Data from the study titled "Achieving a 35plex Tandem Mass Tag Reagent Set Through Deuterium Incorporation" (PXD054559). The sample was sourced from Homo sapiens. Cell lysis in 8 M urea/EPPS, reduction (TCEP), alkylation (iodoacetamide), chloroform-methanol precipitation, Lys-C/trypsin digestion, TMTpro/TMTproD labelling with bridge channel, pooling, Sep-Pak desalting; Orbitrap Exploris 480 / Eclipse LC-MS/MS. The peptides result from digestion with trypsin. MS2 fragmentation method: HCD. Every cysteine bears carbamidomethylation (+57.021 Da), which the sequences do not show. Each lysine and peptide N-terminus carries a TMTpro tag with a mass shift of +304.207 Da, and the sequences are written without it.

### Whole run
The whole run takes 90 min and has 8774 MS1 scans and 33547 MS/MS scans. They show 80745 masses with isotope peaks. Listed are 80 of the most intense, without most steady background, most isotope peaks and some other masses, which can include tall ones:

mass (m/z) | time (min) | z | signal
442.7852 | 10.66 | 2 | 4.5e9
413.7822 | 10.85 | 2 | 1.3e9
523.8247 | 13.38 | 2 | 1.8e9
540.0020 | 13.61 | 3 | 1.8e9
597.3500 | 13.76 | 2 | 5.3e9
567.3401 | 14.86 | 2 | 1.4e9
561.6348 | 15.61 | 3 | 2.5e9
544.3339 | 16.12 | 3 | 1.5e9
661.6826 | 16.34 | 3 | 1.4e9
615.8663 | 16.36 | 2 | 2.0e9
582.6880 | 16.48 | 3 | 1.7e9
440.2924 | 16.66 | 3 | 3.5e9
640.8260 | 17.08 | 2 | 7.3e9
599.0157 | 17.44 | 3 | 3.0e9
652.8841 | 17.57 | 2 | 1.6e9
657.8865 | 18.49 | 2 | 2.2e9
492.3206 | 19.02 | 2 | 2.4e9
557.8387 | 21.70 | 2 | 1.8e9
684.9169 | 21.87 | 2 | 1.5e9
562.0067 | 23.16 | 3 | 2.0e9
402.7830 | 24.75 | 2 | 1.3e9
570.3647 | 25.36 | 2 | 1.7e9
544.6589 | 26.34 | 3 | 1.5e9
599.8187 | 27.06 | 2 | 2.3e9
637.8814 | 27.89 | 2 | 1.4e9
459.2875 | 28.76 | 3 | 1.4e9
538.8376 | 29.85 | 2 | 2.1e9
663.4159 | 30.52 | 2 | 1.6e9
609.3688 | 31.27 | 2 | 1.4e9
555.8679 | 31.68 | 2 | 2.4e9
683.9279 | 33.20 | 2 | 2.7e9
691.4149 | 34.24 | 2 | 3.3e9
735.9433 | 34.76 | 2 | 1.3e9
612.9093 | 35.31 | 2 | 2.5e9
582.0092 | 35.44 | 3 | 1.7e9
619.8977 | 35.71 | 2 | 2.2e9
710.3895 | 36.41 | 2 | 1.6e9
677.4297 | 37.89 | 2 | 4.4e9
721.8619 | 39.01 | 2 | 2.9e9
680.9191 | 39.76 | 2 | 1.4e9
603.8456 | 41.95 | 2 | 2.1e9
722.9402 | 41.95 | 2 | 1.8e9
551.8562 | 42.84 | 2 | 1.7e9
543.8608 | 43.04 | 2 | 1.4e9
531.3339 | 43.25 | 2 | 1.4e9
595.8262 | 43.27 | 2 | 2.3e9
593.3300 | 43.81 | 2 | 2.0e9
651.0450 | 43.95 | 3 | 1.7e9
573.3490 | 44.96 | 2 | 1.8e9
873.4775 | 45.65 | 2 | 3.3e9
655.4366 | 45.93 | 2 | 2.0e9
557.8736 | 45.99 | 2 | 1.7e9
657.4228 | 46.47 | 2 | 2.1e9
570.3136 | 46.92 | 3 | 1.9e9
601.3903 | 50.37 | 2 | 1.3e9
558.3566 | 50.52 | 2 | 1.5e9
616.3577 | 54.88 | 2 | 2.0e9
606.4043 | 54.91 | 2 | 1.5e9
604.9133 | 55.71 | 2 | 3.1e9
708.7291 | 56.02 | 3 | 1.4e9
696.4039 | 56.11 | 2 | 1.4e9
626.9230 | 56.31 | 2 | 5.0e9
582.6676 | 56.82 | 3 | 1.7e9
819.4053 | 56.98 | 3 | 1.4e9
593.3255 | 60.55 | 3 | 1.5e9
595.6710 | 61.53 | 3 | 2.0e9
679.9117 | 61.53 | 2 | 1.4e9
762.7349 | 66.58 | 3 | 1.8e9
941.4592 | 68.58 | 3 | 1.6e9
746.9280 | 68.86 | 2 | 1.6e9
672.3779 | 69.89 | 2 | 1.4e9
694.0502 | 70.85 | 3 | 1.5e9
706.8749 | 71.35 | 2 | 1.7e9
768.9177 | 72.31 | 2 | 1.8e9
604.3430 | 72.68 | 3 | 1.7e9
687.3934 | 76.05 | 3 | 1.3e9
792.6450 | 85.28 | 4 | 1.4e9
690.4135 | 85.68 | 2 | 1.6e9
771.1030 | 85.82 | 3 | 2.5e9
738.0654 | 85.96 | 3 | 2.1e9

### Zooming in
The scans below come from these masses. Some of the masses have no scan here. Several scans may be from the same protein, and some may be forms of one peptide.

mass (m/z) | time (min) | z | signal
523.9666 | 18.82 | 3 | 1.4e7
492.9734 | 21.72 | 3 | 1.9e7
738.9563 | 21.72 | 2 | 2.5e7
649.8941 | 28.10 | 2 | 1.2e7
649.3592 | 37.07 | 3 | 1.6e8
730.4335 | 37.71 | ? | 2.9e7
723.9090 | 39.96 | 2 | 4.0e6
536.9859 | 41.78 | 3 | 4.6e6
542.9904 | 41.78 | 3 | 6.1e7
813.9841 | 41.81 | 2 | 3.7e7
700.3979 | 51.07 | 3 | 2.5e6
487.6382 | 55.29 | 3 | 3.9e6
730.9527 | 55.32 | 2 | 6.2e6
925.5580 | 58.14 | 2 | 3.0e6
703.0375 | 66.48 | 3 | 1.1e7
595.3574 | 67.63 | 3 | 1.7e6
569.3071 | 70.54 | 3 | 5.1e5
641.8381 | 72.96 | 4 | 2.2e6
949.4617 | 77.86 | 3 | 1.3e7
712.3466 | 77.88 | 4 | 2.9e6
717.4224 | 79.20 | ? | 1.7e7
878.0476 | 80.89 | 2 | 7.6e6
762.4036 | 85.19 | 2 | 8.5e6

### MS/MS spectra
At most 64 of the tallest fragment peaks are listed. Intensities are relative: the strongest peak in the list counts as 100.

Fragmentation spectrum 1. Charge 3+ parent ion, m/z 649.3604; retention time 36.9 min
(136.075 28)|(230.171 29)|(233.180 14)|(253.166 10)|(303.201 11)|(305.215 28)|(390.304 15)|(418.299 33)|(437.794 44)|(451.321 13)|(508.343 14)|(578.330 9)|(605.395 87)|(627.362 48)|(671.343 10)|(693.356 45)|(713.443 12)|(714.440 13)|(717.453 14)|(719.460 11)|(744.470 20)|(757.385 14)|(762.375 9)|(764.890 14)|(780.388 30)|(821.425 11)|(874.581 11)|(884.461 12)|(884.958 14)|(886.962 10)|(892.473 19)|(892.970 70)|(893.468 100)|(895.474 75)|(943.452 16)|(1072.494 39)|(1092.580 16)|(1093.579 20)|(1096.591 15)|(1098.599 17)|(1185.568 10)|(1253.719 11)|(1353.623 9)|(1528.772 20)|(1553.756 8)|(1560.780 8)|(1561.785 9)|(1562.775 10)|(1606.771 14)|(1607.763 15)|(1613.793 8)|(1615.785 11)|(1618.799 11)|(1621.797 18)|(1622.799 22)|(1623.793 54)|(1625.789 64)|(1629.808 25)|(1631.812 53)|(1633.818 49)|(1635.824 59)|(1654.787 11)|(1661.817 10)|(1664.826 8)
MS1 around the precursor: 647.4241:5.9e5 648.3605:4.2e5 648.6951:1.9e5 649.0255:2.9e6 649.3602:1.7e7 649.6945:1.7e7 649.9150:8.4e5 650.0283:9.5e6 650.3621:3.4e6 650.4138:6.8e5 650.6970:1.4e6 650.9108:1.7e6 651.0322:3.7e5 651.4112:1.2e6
Proposed sequence: LCDSYEIRPGK
How sure: near certain, 99%
Source protein: Heterogeneous nuclear ribonucleoprotein R (HNRNPR, O43390)
Peak annotations: 136.075: imm(Y), 303.201: y3^2, 305.215: whole tag, 390.304: a1, 418.299: b1, 437.794: y5^2, 451.321: y1, 508.343: y2, 578.330: b2, 605.395: y3, 627.362: y8^2, 671.343: b8^2, 693.356: b3, 744.470: y4-NH3, 762.375: b4-H2O, 764.890: y10^2, 780.388: b4, 874.581: y5, 943.452: b5, 1072.494: b6, 1253.719: y8, 1528.772: y10

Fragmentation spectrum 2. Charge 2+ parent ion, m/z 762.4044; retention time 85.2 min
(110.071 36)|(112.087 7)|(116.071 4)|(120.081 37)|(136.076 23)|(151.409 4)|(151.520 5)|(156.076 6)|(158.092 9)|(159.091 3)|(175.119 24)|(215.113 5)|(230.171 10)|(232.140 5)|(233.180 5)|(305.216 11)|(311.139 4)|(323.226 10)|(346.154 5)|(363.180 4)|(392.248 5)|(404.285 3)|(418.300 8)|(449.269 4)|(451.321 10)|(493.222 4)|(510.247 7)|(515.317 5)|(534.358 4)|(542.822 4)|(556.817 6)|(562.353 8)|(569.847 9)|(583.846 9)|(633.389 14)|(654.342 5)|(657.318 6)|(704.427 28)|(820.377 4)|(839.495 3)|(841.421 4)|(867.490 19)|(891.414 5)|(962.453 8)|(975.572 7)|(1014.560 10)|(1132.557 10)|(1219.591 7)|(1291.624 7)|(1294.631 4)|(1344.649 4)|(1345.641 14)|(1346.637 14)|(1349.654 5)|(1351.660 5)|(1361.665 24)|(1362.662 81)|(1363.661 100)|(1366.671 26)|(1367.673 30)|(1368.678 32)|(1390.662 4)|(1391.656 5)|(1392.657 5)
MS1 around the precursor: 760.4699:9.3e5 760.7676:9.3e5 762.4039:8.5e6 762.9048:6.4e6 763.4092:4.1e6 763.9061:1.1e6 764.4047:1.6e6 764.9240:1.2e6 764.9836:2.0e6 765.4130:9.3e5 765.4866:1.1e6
Proposed sequence: SGLAAYFFMGR
How sure: near certain, 99%
Source protein: CKLF-like MARVEL transmembrane domain-containing protein 6 (CMTM6, Q9NX76)
Peak annotations: 112.087: imm(R-NH3), 120.081: imm(F), 136.076: imm(Y), 158.092: y1-NH3, 175.119: y1, 215.113: y2-NH3, 232.140: y2, 305.216: whole tag, 346.154: y3-NH3, 363.180: y3, 392.248: b1, 449.269: b2, 493.222: y4-NH3, 510.247: y4, 534.358: a3, 562.353: b3, 633.389: b4, 657.318: y5, 704.427: b5, 820.377: y6, 839.495: a6, 867.490: b6, 891.414: y7, 962.453: y8, 1014.560: b7, 1132.557: y10

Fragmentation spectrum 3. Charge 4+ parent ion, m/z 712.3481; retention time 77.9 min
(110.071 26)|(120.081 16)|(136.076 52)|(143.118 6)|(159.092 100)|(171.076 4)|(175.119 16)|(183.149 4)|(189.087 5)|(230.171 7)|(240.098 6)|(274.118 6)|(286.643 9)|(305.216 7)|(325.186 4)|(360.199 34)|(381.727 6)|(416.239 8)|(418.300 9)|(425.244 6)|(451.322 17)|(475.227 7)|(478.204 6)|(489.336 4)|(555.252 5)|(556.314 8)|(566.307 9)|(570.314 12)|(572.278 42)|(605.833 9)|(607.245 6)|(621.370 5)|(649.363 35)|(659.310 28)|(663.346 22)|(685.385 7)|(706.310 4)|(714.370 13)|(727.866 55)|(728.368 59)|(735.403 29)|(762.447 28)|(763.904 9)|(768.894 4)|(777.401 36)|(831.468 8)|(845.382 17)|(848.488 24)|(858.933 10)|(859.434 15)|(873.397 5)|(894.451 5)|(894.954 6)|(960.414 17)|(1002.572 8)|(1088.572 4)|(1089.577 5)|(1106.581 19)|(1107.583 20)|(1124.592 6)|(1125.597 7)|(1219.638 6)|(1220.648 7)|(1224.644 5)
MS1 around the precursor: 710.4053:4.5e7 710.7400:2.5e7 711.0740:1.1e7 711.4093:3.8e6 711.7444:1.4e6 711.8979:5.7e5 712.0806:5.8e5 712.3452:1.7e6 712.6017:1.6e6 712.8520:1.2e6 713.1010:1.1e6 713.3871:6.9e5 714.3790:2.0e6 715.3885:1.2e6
Proposed sequence: LAMDLPGHADEVYAVDWSPDGQR
How sure: near certain, 99%
Source protein: Notchless protein homolog 1 (NLE1, Q9NVX2)
Peak annotations: 110.071: imm(H), 136.076: imm(Y), 159.092: imm(W), 175.119: y1, 274.118: internal-WS, 286.643: y5^2, 305.216: whole tag, 360.199: y3, 418.300: b1, 475.227: y4, 478.204: internal-PGHAD, 489.336: b2, 555.252: y5-NH3, 570.314: b8^2, 572.278: y5, 605.833: b9^2, 607.245: internal-PGHADE, 659.310: y6, 663.346: b10^2, 727.866: b11^2, 728.368: b11^2 13C, 735.403: b4, 777.401: b12^2, 845.382: y7, 848.488: b5, 858.933: b13^2, 859.434: b13^2 13C, 894.451: b14^2, 894.954: b14^2 13C, 960.414: y8

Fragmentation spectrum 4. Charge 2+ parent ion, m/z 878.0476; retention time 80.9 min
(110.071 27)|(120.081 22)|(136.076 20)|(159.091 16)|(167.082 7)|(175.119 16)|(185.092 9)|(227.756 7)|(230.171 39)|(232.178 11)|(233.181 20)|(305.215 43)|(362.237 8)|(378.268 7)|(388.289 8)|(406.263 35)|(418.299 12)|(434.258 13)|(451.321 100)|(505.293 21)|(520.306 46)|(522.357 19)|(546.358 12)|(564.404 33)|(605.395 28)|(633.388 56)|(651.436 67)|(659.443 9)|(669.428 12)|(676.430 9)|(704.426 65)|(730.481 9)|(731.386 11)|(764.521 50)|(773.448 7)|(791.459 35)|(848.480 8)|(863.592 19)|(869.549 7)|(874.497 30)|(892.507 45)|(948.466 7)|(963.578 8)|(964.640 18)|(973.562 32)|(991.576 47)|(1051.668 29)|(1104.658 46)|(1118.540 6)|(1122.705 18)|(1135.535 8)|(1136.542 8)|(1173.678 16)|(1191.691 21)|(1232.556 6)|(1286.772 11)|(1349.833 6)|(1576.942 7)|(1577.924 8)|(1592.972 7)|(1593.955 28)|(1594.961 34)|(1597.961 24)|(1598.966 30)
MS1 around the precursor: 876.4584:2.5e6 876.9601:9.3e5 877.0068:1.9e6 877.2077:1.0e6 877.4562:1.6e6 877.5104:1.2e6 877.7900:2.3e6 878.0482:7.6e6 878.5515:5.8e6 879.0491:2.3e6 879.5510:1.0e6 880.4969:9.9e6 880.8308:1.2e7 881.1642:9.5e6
Proposed sequence: TNLASTVLSLK
How sure: near certain, 99%
Source protein: ATP-dependent RNA helicase DHX8 (DHX8, Q14562)
Peak annotations: 305.215: whole tag, 378.268: a1, 406.263: b1, 451.321: y1, 520.306: b2, 564.404: y2, 605.395: a3, 633.388: b3, 651.436: y3, 676.430: a4, 704.426: b4, 764.521: y4, 773.448: b5-H2O, 791.459: b5, 863.592: y5, 874.497: b6-H2O, 892.507: b6, 963.578: a7, 964.640: y6, 973.562: b7-H2O, 991.576: b7, 1051.668: y7, 1104.658: b8, 1122.705: y8, 1173.678: b9-H2O, 1191.691: b9, 1286.772: b10-H2O, 1349.833: y10

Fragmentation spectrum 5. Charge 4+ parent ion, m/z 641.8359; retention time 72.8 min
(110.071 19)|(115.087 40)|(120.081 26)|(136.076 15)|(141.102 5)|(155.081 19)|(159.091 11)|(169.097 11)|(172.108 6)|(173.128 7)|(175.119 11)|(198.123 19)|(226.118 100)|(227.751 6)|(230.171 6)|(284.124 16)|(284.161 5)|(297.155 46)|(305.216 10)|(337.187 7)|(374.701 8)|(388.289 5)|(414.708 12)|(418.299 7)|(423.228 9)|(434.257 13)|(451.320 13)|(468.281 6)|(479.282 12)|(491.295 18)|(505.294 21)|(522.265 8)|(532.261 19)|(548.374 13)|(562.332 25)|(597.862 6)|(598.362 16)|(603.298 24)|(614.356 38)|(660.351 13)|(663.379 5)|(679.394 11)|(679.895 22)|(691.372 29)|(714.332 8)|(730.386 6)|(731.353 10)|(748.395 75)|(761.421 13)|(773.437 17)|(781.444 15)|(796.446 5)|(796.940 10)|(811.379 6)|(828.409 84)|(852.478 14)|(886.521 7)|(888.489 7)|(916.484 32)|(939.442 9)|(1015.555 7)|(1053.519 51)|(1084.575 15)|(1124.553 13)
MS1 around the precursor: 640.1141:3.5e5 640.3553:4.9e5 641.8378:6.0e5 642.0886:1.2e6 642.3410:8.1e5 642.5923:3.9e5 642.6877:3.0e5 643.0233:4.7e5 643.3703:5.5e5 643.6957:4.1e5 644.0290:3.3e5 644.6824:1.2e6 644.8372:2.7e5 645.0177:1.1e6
Proposed sequence: WAEGPAVSLPQAPQPQAGGWGR
How sure: very likely, 90%
Source protein: DENN domain-containing protein 11 (DENND11, A4D1U4)
Peak annotations: 141.102: internal-PA-CO, 155.081: internal-GP, 159.091: imm(W), 169.097: internal-PA, 175.119: y1, 198.123: internal-PQ-CO, 226.118: internal-PQ, 284.124: internal-EGP, 297.155: internal-PQA, 305.216: whole tag, 414.708: y8^2, 468.281: internal-PAVSL, 491.295: b1, 522.265: internal-PQAPQ, 532.261: y5, 562.332: b2, 603.298: y6, 663.379: a3, 691.372: b3, 714.332: y7-NH3, 730.386: b4-H2O, 731.353: y7, 748.395: b4, 811.379: y8-NH3, 828.409: y8, 888.489: a6, 916.484: b6, 939.442: y9-NH3, 1015.555: b7, 1053.519: y10, 1084.575: b8-H2O, 1124.553: y11

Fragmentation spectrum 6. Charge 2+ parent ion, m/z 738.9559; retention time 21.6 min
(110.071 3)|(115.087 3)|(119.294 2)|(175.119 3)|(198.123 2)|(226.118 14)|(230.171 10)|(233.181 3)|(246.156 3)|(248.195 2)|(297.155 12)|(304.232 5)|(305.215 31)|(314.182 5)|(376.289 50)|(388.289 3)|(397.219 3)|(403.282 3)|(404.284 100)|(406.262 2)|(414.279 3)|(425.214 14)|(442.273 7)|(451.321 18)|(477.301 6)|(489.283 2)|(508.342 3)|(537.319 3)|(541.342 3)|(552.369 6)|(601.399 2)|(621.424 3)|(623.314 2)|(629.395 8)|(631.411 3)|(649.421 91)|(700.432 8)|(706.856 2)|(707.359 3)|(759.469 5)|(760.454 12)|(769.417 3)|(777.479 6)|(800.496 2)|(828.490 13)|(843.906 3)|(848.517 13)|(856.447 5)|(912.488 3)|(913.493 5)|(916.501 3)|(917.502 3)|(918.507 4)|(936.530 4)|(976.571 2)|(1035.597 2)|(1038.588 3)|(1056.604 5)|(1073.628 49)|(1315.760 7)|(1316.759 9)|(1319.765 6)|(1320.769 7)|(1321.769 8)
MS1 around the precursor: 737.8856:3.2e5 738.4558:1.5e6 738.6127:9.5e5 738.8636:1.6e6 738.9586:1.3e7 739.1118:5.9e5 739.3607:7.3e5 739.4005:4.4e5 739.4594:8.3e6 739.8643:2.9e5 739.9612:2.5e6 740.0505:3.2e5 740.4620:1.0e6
Proposed sequence: VPQAQPTK
How sure: near certain, 99%
Source protein: Double-stranded RNA-binding protein Staufen homolog 1 (STAU1, O95793)
Peak annotations: 198.123: internal-PQ-CO, 226.118: internal-PQ, 297.155: internal-PQA, 305.215: whole tag, 376.289: a1, 404.284: b1, 425.214: internal-PQAQ, 451.321: y1, 537.319: y7^2, 552.369: y2, 601.399: a3, 623.314: internal-PQAQPT, 629.395: b3, 631.411: y3-H2O, 649.421: y3, 700.432: b4, 759.469: y4-H2O, 760.454: y4-NH3, 777.479: y4, 800.496: a5, 828.490: b5, 848.517: y5, 976.571: y6, 1056.604: y7-NH3, 1073.628: y7

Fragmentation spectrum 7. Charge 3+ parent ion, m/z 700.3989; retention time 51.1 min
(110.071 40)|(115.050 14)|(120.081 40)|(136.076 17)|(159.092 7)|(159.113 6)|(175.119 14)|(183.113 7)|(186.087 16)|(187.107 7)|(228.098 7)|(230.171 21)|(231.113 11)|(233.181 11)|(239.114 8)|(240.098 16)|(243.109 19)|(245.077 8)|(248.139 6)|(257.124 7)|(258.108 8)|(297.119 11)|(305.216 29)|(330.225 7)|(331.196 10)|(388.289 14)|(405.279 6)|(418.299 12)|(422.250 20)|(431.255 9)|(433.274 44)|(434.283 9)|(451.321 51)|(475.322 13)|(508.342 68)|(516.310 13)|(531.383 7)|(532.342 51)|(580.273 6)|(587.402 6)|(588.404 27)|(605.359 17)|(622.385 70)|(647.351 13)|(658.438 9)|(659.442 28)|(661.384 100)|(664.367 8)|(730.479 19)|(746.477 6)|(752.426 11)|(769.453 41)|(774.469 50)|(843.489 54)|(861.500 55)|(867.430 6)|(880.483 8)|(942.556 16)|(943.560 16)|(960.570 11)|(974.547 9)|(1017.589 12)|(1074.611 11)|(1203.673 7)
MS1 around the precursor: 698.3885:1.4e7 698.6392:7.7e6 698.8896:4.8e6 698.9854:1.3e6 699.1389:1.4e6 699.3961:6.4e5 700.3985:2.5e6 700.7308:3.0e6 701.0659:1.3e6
Proposed sequence: QVELSVGGQQFNGK
How sure: near certain, 99%
Source protein: Double-stranded RNA-binding protein Staufen homolog 1 (STAU1, O95793)
Peak annotations: 115.050: internal-GG, 120.081: imm(F), 159.113: internal-SV-CO, 186.087: internal-GQ, 187.107: internal-SV, 243.109: internal-GGQ, 257.124: internal-QQ, 305.216: whole tag, 405.279: a1, 433.274: b1, 451.321: y1, 508.342: y2, 532.342: b2, 605.359: y3-NH3, 622.385: y3, 661.384: b3, 746.477: a4, 752.426: y4-NH3, 769.453: y4, 774.469: b4, 843.489: b5-H2O, 861.500: b5, 880.483: y5-NH3, 942.556: b6-H2O, 943.560: b6-H2O 13C, 960.570: b6, 1017.589: b7, 1074.611: b8

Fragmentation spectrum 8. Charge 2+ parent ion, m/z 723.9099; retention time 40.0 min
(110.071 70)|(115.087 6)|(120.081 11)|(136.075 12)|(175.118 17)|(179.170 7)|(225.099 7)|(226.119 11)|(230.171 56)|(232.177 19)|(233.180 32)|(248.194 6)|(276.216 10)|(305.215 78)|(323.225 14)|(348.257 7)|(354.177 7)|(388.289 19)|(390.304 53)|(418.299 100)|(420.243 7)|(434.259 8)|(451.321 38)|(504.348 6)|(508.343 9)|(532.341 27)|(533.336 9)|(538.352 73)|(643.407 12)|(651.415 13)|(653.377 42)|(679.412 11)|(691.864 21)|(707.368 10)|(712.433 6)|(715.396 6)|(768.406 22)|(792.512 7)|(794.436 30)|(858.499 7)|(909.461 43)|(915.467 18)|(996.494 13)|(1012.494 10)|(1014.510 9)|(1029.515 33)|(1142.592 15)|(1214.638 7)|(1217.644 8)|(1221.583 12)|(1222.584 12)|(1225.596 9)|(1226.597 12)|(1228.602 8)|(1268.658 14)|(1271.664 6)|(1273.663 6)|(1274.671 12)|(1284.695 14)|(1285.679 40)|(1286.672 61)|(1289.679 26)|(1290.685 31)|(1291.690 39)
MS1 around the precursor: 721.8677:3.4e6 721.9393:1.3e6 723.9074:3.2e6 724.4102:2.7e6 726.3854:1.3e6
Proposed sequence: INFDDSK
How sure: near certain, 99%
Source protein: Switch-associated protein 70 (SWAP70, Q9UH65)
Peak annotations: 120.081: imm(F), 305.215: whole tag, 390.304: a1, 418.299: b1, 451.321: y1, 504.348: a2, 532.341: b2, 538.352: y2, 651.415: a3, 653.377: y3, 679.412: b3, 715.396: p-NH3^2, 768.406: y4, 794.436: b4, 909.461: b5, 915.467: y5, 996.494: b6, 1012.494: y6-NH3, 1029.515: y6

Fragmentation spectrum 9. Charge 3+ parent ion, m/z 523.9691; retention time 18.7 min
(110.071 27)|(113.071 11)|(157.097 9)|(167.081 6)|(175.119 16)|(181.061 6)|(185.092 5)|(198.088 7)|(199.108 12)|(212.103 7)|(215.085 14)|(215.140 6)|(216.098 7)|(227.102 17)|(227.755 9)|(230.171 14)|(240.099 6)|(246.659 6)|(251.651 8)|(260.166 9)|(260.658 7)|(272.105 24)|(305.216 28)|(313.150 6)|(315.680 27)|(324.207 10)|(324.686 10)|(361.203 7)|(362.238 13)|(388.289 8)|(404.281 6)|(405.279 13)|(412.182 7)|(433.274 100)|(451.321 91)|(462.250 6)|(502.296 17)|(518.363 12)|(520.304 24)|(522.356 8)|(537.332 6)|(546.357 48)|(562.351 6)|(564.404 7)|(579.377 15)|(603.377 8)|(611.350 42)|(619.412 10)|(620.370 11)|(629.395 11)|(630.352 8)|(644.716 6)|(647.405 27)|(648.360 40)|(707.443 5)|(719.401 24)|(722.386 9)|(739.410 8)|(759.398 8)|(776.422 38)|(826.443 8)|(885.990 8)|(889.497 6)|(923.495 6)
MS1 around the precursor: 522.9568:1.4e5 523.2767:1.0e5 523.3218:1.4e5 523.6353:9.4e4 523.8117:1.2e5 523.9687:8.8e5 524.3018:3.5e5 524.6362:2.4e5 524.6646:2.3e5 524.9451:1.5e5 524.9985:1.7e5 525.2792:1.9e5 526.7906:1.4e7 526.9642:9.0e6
Proposed sequence: QITPSQCK
How sure: near certain, 99%
Source protein: Centromere-associated protein E (CENPE, Q02224)
Peak annotations: 305.216: whole tag, 313.150: internal-PSQ, 405.279: a1, 433.274: b1, 451.321: y1, 462.250: y5^2, 518.363: a2, 546.357: b2, 611.350: y2, 619.412: a3, 629.395: b3-H2O, 647.405: b3, 722.386: y3-NH3, 739.410: y3, 826.443: y4, 923.495: y5

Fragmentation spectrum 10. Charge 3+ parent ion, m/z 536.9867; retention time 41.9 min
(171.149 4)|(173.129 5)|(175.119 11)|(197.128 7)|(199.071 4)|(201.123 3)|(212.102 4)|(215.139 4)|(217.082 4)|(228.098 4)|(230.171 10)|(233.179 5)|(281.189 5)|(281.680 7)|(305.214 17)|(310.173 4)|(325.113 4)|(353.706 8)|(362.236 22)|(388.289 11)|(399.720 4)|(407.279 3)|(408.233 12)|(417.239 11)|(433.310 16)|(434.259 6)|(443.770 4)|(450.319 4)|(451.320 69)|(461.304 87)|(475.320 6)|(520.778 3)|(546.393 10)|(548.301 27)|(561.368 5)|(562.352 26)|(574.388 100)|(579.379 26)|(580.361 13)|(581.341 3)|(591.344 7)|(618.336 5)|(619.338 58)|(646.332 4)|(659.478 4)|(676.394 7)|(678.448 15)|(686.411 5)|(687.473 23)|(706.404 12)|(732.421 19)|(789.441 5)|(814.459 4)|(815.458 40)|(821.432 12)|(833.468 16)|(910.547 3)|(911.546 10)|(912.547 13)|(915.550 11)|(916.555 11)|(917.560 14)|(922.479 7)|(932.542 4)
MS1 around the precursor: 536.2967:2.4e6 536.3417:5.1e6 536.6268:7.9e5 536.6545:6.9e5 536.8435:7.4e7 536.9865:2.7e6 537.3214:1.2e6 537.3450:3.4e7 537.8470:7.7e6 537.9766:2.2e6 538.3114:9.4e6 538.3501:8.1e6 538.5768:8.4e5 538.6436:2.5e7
Proposed sequence: GVLLTDGS(-18.01)EK
How sure: likely, 70%
Other possibilities: GVLLTDGSE(-18.01)K [long shot, 5%]; GVLLTD(-18.01)GSEK [long shot, 5%]
Source protein: SWI/SNF-related matrix-associated actin-dependent regulator of chromatin subfamily A member 4 (SMARCA4, P51532)
Peak annotations (best match): 197.128: internal-LT-H2O, 199.071: internal-S(-18.01)E, 215.139: internal-LT, 217.082: internal-TD, 281.680: y2-H2O^2, 305.214: whole tag, 353.706: y4^2, 362.236: b1, 433.310: a2, 451.320: y1, 461.304: b2, 546.393: a3, 562.352: y2-H2O, 574.388: b3, 580.361: y2, 659.478: a4, 687.473: b4, 706.404: y4, 821.432: y5, 922.479: y6

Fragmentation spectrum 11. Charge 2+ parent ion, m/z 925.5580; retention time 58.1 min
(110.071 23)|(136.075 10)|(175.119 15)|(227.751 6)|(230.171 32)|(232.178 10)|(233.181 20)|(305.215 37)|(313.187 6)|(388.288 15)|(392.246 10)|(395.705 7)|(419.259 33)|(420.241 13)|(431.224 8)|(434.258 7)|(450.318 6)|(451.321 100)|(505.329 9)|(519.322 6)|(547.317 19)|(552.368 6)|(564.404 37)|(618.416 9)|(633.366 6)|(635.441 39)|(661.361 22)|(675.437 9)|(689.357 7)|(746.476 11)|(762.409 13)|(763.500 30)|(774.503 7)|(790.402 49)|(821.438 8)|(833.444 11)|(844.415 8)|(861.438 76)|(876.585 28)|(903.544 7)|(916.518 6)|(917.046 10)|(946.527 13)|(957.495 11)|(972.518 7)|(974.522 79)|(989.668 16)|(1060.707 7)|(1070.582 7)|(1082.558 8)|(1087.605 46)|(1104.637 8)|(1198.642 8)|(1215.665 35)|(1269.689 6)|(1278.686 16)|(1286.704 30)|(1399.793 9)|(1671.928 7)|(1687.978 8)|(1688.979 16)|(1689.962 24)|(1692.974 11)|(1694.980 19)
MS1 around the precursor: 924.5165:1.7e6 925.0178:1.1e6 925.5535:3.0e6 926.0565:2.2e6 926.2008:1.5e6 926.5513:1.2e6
Proposed sequence: NQNEALLQAIK
How sure: near certain, 99%
Source protein: Tetratricopeptide repeat protein 4 (TTC4, O95801)
Peak annotations: 305.215: whole tag, 313.187: internal-LQA, 419.259: b1, 451.321: y1, 519.322: a2, 547.317: b2, 564.404: y2, 618.416: y3-NH3, 633.366: a3, 635.441: y3, 661.361: b3, 746.476: y4-NH3, 762.409: a4, 763.500: y4, 790.402: b4, 833.444: a5, 844.415: b5-NH3, 861.438: b5, 876.585: y5, 917.046: p-NH3^2, 946.527: a6, 957.495: b6-NH3, 974.522: b6, 989.668: y6, 1060.707: y7, 1070.582: b7-NH3, 1087.605: b7, 1198.642: b8-NH3, 1215.665: b8, 1269.689: b9-NH3, 1286.704: b9, 1399.793: b10

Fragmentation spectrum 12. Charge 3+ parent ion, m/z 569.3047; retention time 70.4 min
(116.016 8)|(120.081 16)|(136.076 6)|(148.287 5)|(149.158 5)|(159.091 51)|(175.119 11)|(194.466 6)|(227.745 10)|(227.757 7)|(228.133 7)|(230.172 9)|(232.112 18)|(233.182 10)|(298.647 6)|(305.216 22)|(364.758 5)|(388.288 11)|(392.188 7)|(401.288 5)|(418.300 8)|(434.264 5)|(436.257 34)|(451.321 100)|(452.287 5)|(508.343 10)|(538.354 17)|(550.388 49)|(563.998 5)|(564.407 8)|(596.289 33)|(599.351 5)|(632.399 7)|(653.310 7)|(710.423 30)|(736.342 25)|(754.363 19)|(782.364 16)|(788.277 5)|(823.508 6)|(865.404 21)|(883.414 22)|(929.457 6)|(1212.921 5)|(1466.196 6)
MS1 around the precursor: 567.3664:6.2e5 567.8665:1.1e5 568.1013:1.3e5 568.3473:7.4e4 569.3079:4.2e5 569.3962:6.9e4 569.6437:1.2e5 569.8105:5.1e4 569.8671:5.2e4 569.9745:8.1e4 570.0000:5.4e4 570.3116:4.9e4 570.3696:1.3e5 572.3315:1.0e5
Proposed sequence: MCWTLCVK
How sure: very likely, 90%
Source protein: Switch-associated protein 70 (SWAP70, Q9UH65)
Peak annotations: 159.091: imm(W), 305.216: whole tag, 436.257: b1, 451.321: y1, 550.388: y2, 596.289: b2, 710.423: y3, 754.363: a3, 782.364: b3, 823.508: y4, 865.404: b4-H2O, 883.414: b4

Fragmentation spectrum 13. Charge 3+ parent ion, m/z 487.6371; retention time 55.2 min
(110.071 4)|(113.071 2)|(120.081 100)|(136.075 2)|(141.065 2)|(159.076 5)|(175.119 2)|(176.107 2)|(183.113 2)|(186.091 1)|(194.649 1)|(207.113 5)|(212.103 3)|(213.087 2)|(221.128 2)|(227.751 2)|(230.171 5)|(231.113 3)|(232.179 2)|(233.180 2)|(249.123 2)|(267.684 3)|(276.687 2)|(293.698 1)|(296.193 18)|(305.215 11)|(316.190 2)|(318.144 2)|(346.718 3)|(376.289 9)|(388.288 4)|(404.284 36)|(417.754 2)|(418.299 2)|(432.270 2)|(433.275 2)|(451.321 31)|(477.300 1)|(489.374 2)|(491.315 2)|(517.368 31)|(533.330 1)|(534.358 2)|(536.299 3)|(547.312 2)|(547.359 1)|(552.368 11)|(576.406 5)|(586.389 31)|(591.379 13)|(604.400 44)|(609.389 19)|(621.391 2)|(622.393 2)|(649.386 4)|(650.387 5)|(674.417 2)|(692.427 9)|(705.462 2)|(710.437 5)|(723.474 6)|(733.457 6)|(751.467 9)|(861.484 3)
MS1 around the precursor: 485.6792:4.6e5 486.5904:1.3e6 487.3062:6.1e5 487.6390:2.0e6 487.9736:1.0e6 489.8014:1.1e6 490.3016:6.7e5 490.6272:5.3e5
Proposed sequence: VLSFTGTK
How sure: near certain, 99%
Source protein: ATP-dependent RNA helicase DHX8 (DHX8, Q14562)
Peak annotations: 120.081: imm(F), 141.065: internal-TG-H2O, 159.076: internal-TG, 221.128: internal-FT-CO, 231.113: internal-FT-H2O, 249.123: internal-FT, 267.684: y2-H2O^2, 276.687: y2^2, 296.193: y3-H2O^2, 305.215: whole tag, 346.718: y4-H2O^2, 376.289: a1, 404.284: b1, 451.321: y1, 489.374: a2, 517.368: b2, 534.358: y2-H2O, 552.368: y2, 576.406: a3, 586.389: b3-H2O, 591.379: y3-H2O, 604.400: b3, 609.389: y3, 692.427: y4-H2O, 710.437: y4, 723.474: a4, 733.457: b4-H2O, 751.467: b4

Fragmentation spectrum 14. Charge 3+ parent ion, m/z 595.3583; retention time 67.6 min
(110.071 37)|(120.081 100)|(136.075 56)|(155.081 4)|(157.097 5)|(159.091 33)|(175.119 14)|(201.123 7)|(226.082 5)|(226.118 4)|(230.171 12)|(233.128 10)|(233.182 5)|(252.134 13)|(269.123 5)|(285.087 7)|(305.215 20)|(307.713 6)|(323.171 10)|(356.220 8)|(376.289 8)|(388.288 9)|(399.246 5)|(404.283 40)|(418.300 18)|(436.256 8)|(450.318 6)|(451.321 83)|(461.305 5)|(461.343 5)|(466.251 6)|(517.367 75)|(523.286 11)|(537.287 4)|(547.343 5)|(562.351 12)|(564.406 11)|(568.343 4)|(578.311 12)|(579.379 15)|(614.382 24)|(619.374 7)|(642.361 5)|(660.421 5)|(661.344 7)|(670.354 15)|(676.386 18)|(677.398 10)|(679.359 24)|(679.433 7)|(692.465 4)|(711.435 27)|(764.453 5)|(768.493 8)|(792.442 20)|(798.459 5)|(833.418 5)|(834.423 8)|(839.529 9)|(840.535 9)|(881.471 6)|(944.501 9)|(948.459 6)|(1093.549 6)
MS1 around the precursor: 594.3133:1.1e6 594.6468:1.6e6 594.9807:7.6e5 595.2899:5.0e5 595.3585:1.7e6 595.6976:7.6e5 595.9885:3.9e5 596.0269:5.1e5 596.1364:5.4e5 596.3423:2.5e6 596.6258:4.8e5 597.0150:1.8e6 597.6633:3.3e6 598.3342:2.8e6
Proposed sequence: VIPPGAFSPYK
How sure: near certain, 99%
Source protein: Slit homolog 2 protein (SLIT2, O94813)
Peak annotations: 120.081: imm(F), 136.075: imm(Y), 155.081: internal-PG, 226.118: internal-PGA, 252.134: internal-PPG, 305.215: whole tag, 323.171: internal-PPGA, 356.220: y3^2, 376.289: a1, 404.283: b1, 451.321: y1, 517.367: b2, 614.382: y2, 711.435: y3, 768.493: b5, 798.459: y4, 839.529: b6, 840.535: b6 13C

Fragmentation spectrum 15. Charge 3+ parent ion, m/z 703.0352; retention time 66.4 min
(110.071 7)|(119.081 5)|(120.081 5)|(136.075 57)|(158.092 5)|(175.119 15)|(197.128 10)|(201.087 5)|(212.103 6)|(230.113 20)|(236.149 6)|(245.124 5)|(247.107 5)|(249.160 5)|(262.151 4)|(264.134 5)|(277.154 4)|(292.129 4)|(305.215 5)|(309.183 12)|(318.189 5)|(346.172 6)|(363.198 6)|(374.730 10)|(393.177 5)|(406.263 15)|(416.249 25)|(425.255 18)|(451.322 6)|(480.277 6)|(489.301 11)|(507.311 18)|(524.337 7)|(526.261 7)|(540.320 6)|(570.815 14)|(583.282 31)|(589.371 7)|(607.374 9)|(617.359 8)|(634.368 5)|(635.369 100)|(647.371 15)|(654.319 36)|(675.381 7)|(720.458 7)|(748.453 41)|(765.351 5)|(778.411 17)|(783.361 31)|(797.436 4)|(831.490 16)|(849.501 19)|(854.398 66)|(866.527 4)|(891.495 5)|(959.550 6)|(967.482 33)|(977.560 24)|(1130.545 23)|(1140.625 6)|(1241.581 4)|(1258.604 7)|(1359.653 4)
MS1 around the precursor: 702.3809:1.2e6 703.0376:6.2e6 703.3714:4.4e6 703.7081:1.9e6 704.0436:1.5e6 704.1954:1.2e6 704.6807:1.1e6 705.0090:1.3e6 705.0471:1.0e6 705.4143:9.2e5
Proposed sequence: TTQITQYLAEAGYTSR
How sure: near certain, 99%
Source protein: ATP-dependent RNA helicase DHX8 (DHX8, Q14562)
Peak annotations: 136.075: imm(Y), 158.092: y1-NH3, 175.119: y1, 201.087: internal-AE, 212.103: internal-TQ-H2O, 230.113: internal-TQ, 245.124: y2-NH3, 249.160: internal-YL-CO, 262.151: y2, 264.134: internal-QY-CO, 277.154: internal-YL, 292.129: internal-QY, 305.215: whole tag, 346.172: y3-NH3, 363.198: y3, 393.177: internal-TQY, 406.263: b1, 489.301: b2-H2O, 507.311: b2, 526.261: y4, 583.282: y5, 607.374: a3, 617.359: b3-H2O, 635.369: b3, 654.319: y6, 720.458: a4, 748.453: b4, 765.351: y7-H2O, 783.361: y7, 831.490: b5-H2O, 849.501: b5, 854.398: y8, 959.550: b6-H2O, 967.482: y9, 977.560: b6, 1130.545: y10, 1140.625: b7, 1241.581: y11-NH3, 1258.604: y11, 1359.653: y12

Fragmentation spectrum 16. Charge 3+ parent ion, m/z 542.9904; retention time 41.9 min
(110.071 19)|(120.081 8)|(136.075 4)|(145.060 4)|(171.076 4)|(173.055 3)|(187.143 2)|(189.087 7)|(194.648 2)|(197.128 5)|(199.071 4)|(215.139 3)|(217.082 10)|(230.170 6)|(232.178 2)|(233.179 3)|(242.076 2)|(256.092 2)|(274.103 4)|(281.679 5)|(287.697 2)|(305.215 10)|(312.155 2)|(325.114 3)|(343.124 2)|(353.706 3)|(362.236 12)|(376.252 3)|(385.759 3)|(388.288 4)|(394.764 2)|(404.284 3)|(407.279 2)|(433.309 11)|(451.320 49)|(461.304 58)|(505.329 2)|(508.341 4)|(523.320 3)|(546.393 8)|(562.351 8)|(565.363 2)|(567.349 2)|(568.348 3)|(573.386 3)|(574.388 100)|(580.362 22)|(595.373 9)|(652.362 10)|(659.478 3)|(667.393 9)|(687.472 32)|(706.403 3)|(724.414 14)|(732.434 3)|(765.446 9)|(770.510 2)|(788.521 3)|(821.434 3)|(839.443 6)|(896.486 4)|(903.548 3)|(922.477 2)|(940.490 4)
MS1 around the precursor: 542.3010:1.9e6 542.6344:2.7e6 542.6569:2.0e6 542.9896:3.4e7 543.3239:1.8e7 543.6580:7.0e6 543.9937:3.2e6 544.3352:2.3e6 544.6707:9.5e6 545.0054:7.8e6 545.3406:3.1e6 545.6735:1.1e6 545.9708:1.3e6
Proposed sequence: GVLLTDGSEK
How sure: near certain, 99%
Source protein: SWI/SNF-related matrix-associated actin-dependent regulator of chromatin subfamily A member 4 (SMARCA4, P51532)
Peak annotations: 145.060: internal-GS, 173.055: internal-DG, 187.143: internal-LT-CO, 189.087: internal-TD-CO, 197.128: internal-LT-H2O, 199.071: internal-TD-H2O, 215.139: internal-LT, 217.082: internal-TD, 256.092: internal-TDG-H2O, 274.103: internal-TDG, 281.679: y2-H2O^2, 305.215: whole tag, 353.706: y4-H2O^2, 362.236: b1, 433.309: a2, 451.320: y1, 461.304: b2, 546.393: a3, 562.351: y2-H2O, 574.388: b3, 580.362: y2, 659.478: a4, 667.393: y3, 687.472: b4, 706.403: y4-H2O, 724.414: y4, 770.510: b5-H2O, 788.521: b5, 821.434: y5-H2O, 839.443: y5, 903.548: b6, 922.477: y6-H2O, 940.490: y6

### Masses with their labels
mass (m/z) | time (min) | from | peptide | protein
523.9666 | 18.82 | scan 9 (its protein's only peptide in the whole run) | QITPSQCK | CENPE (rests on one peptide)
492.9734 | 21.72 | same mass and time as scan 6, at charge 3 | VPQAQPTK | STAU1
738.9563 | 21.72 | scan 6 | VPQAQPTK | STAU1
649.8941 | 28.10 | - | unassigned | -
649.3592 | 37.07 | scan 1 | LCDSYEIRPGK | HNRNPR
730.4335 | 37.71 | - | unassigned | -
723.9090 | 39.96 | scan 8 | INFDDSK | SWAP70
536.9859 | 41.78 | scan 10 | GVLLTDGS(-18.01)EK (site uncertain) | SMARCA4
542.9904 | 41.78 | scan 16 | GVLLTDGSEK | SMARCA4
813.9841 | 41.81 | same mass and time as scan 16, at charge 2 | GVLLTDGSEK | SMARCA4
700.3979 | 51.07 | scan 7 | QVELSVGGQQFNGK | STAU1
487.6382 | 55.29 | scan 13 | VLSFTGTK | DHX8
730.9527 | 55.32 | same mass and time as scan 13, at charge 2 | VLSFTGTK | DHX8
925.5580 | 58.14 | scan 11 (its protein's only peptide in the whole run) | NQNEALLQAIK | TTC4 (rests on one peptide)
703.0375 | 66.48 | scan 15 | TTQITQYLAEAGYTSR | DHX8
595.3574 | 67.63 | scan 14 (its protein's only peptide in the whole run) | VIPPGAFSPYK | SLIT2 (rests on one peptide)
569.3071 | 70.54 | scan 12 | MCWTLCVK | SWAP70
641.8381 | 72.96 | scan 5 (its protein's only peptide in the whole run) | WAEGPAVSLPQAPQPQAGGWGR | DENND11 (rests on one peptide)
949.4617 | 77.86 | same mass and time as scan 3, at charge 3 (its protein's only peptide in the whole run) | LAMDLPGHADEVYAVDWSPDGQR | NLE1 (rests on one peptide)
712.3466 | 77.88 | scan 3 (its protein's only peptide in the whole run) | LAMDLPGHADEVYAVDWSPDGQR | NLE1 (rests on one peptide)
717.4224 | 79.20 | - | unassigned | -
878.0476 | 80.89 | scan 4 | TNLASTVLSLK | DHX8
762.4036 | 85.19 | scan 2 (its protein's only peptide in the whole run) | SGLAAYFFMGR | CMTM6 (rests on one peptide)

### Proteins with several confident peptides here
- Scans 4, 13 and 15: 3 peptides of ATP-dependent RNA helicase DHX8 (DHX8, Q14562). These scans cover residues 323-330, 595-610 and 923-933 of its 1220 residues.
- Scans 6 and 7: 2 peptides of Double-stranded RNA-binding protein Staufen homolog 1 (STAU1, O95793). These scans cover residues 128-141 and 356-363 of its 577 residues.
- Scans 8 and 12: 2 peptides of Switch-associated protein 70 (SWAP70, Q9UH65). These scans cover residues 93-100 and 164-170 of its 585 residues.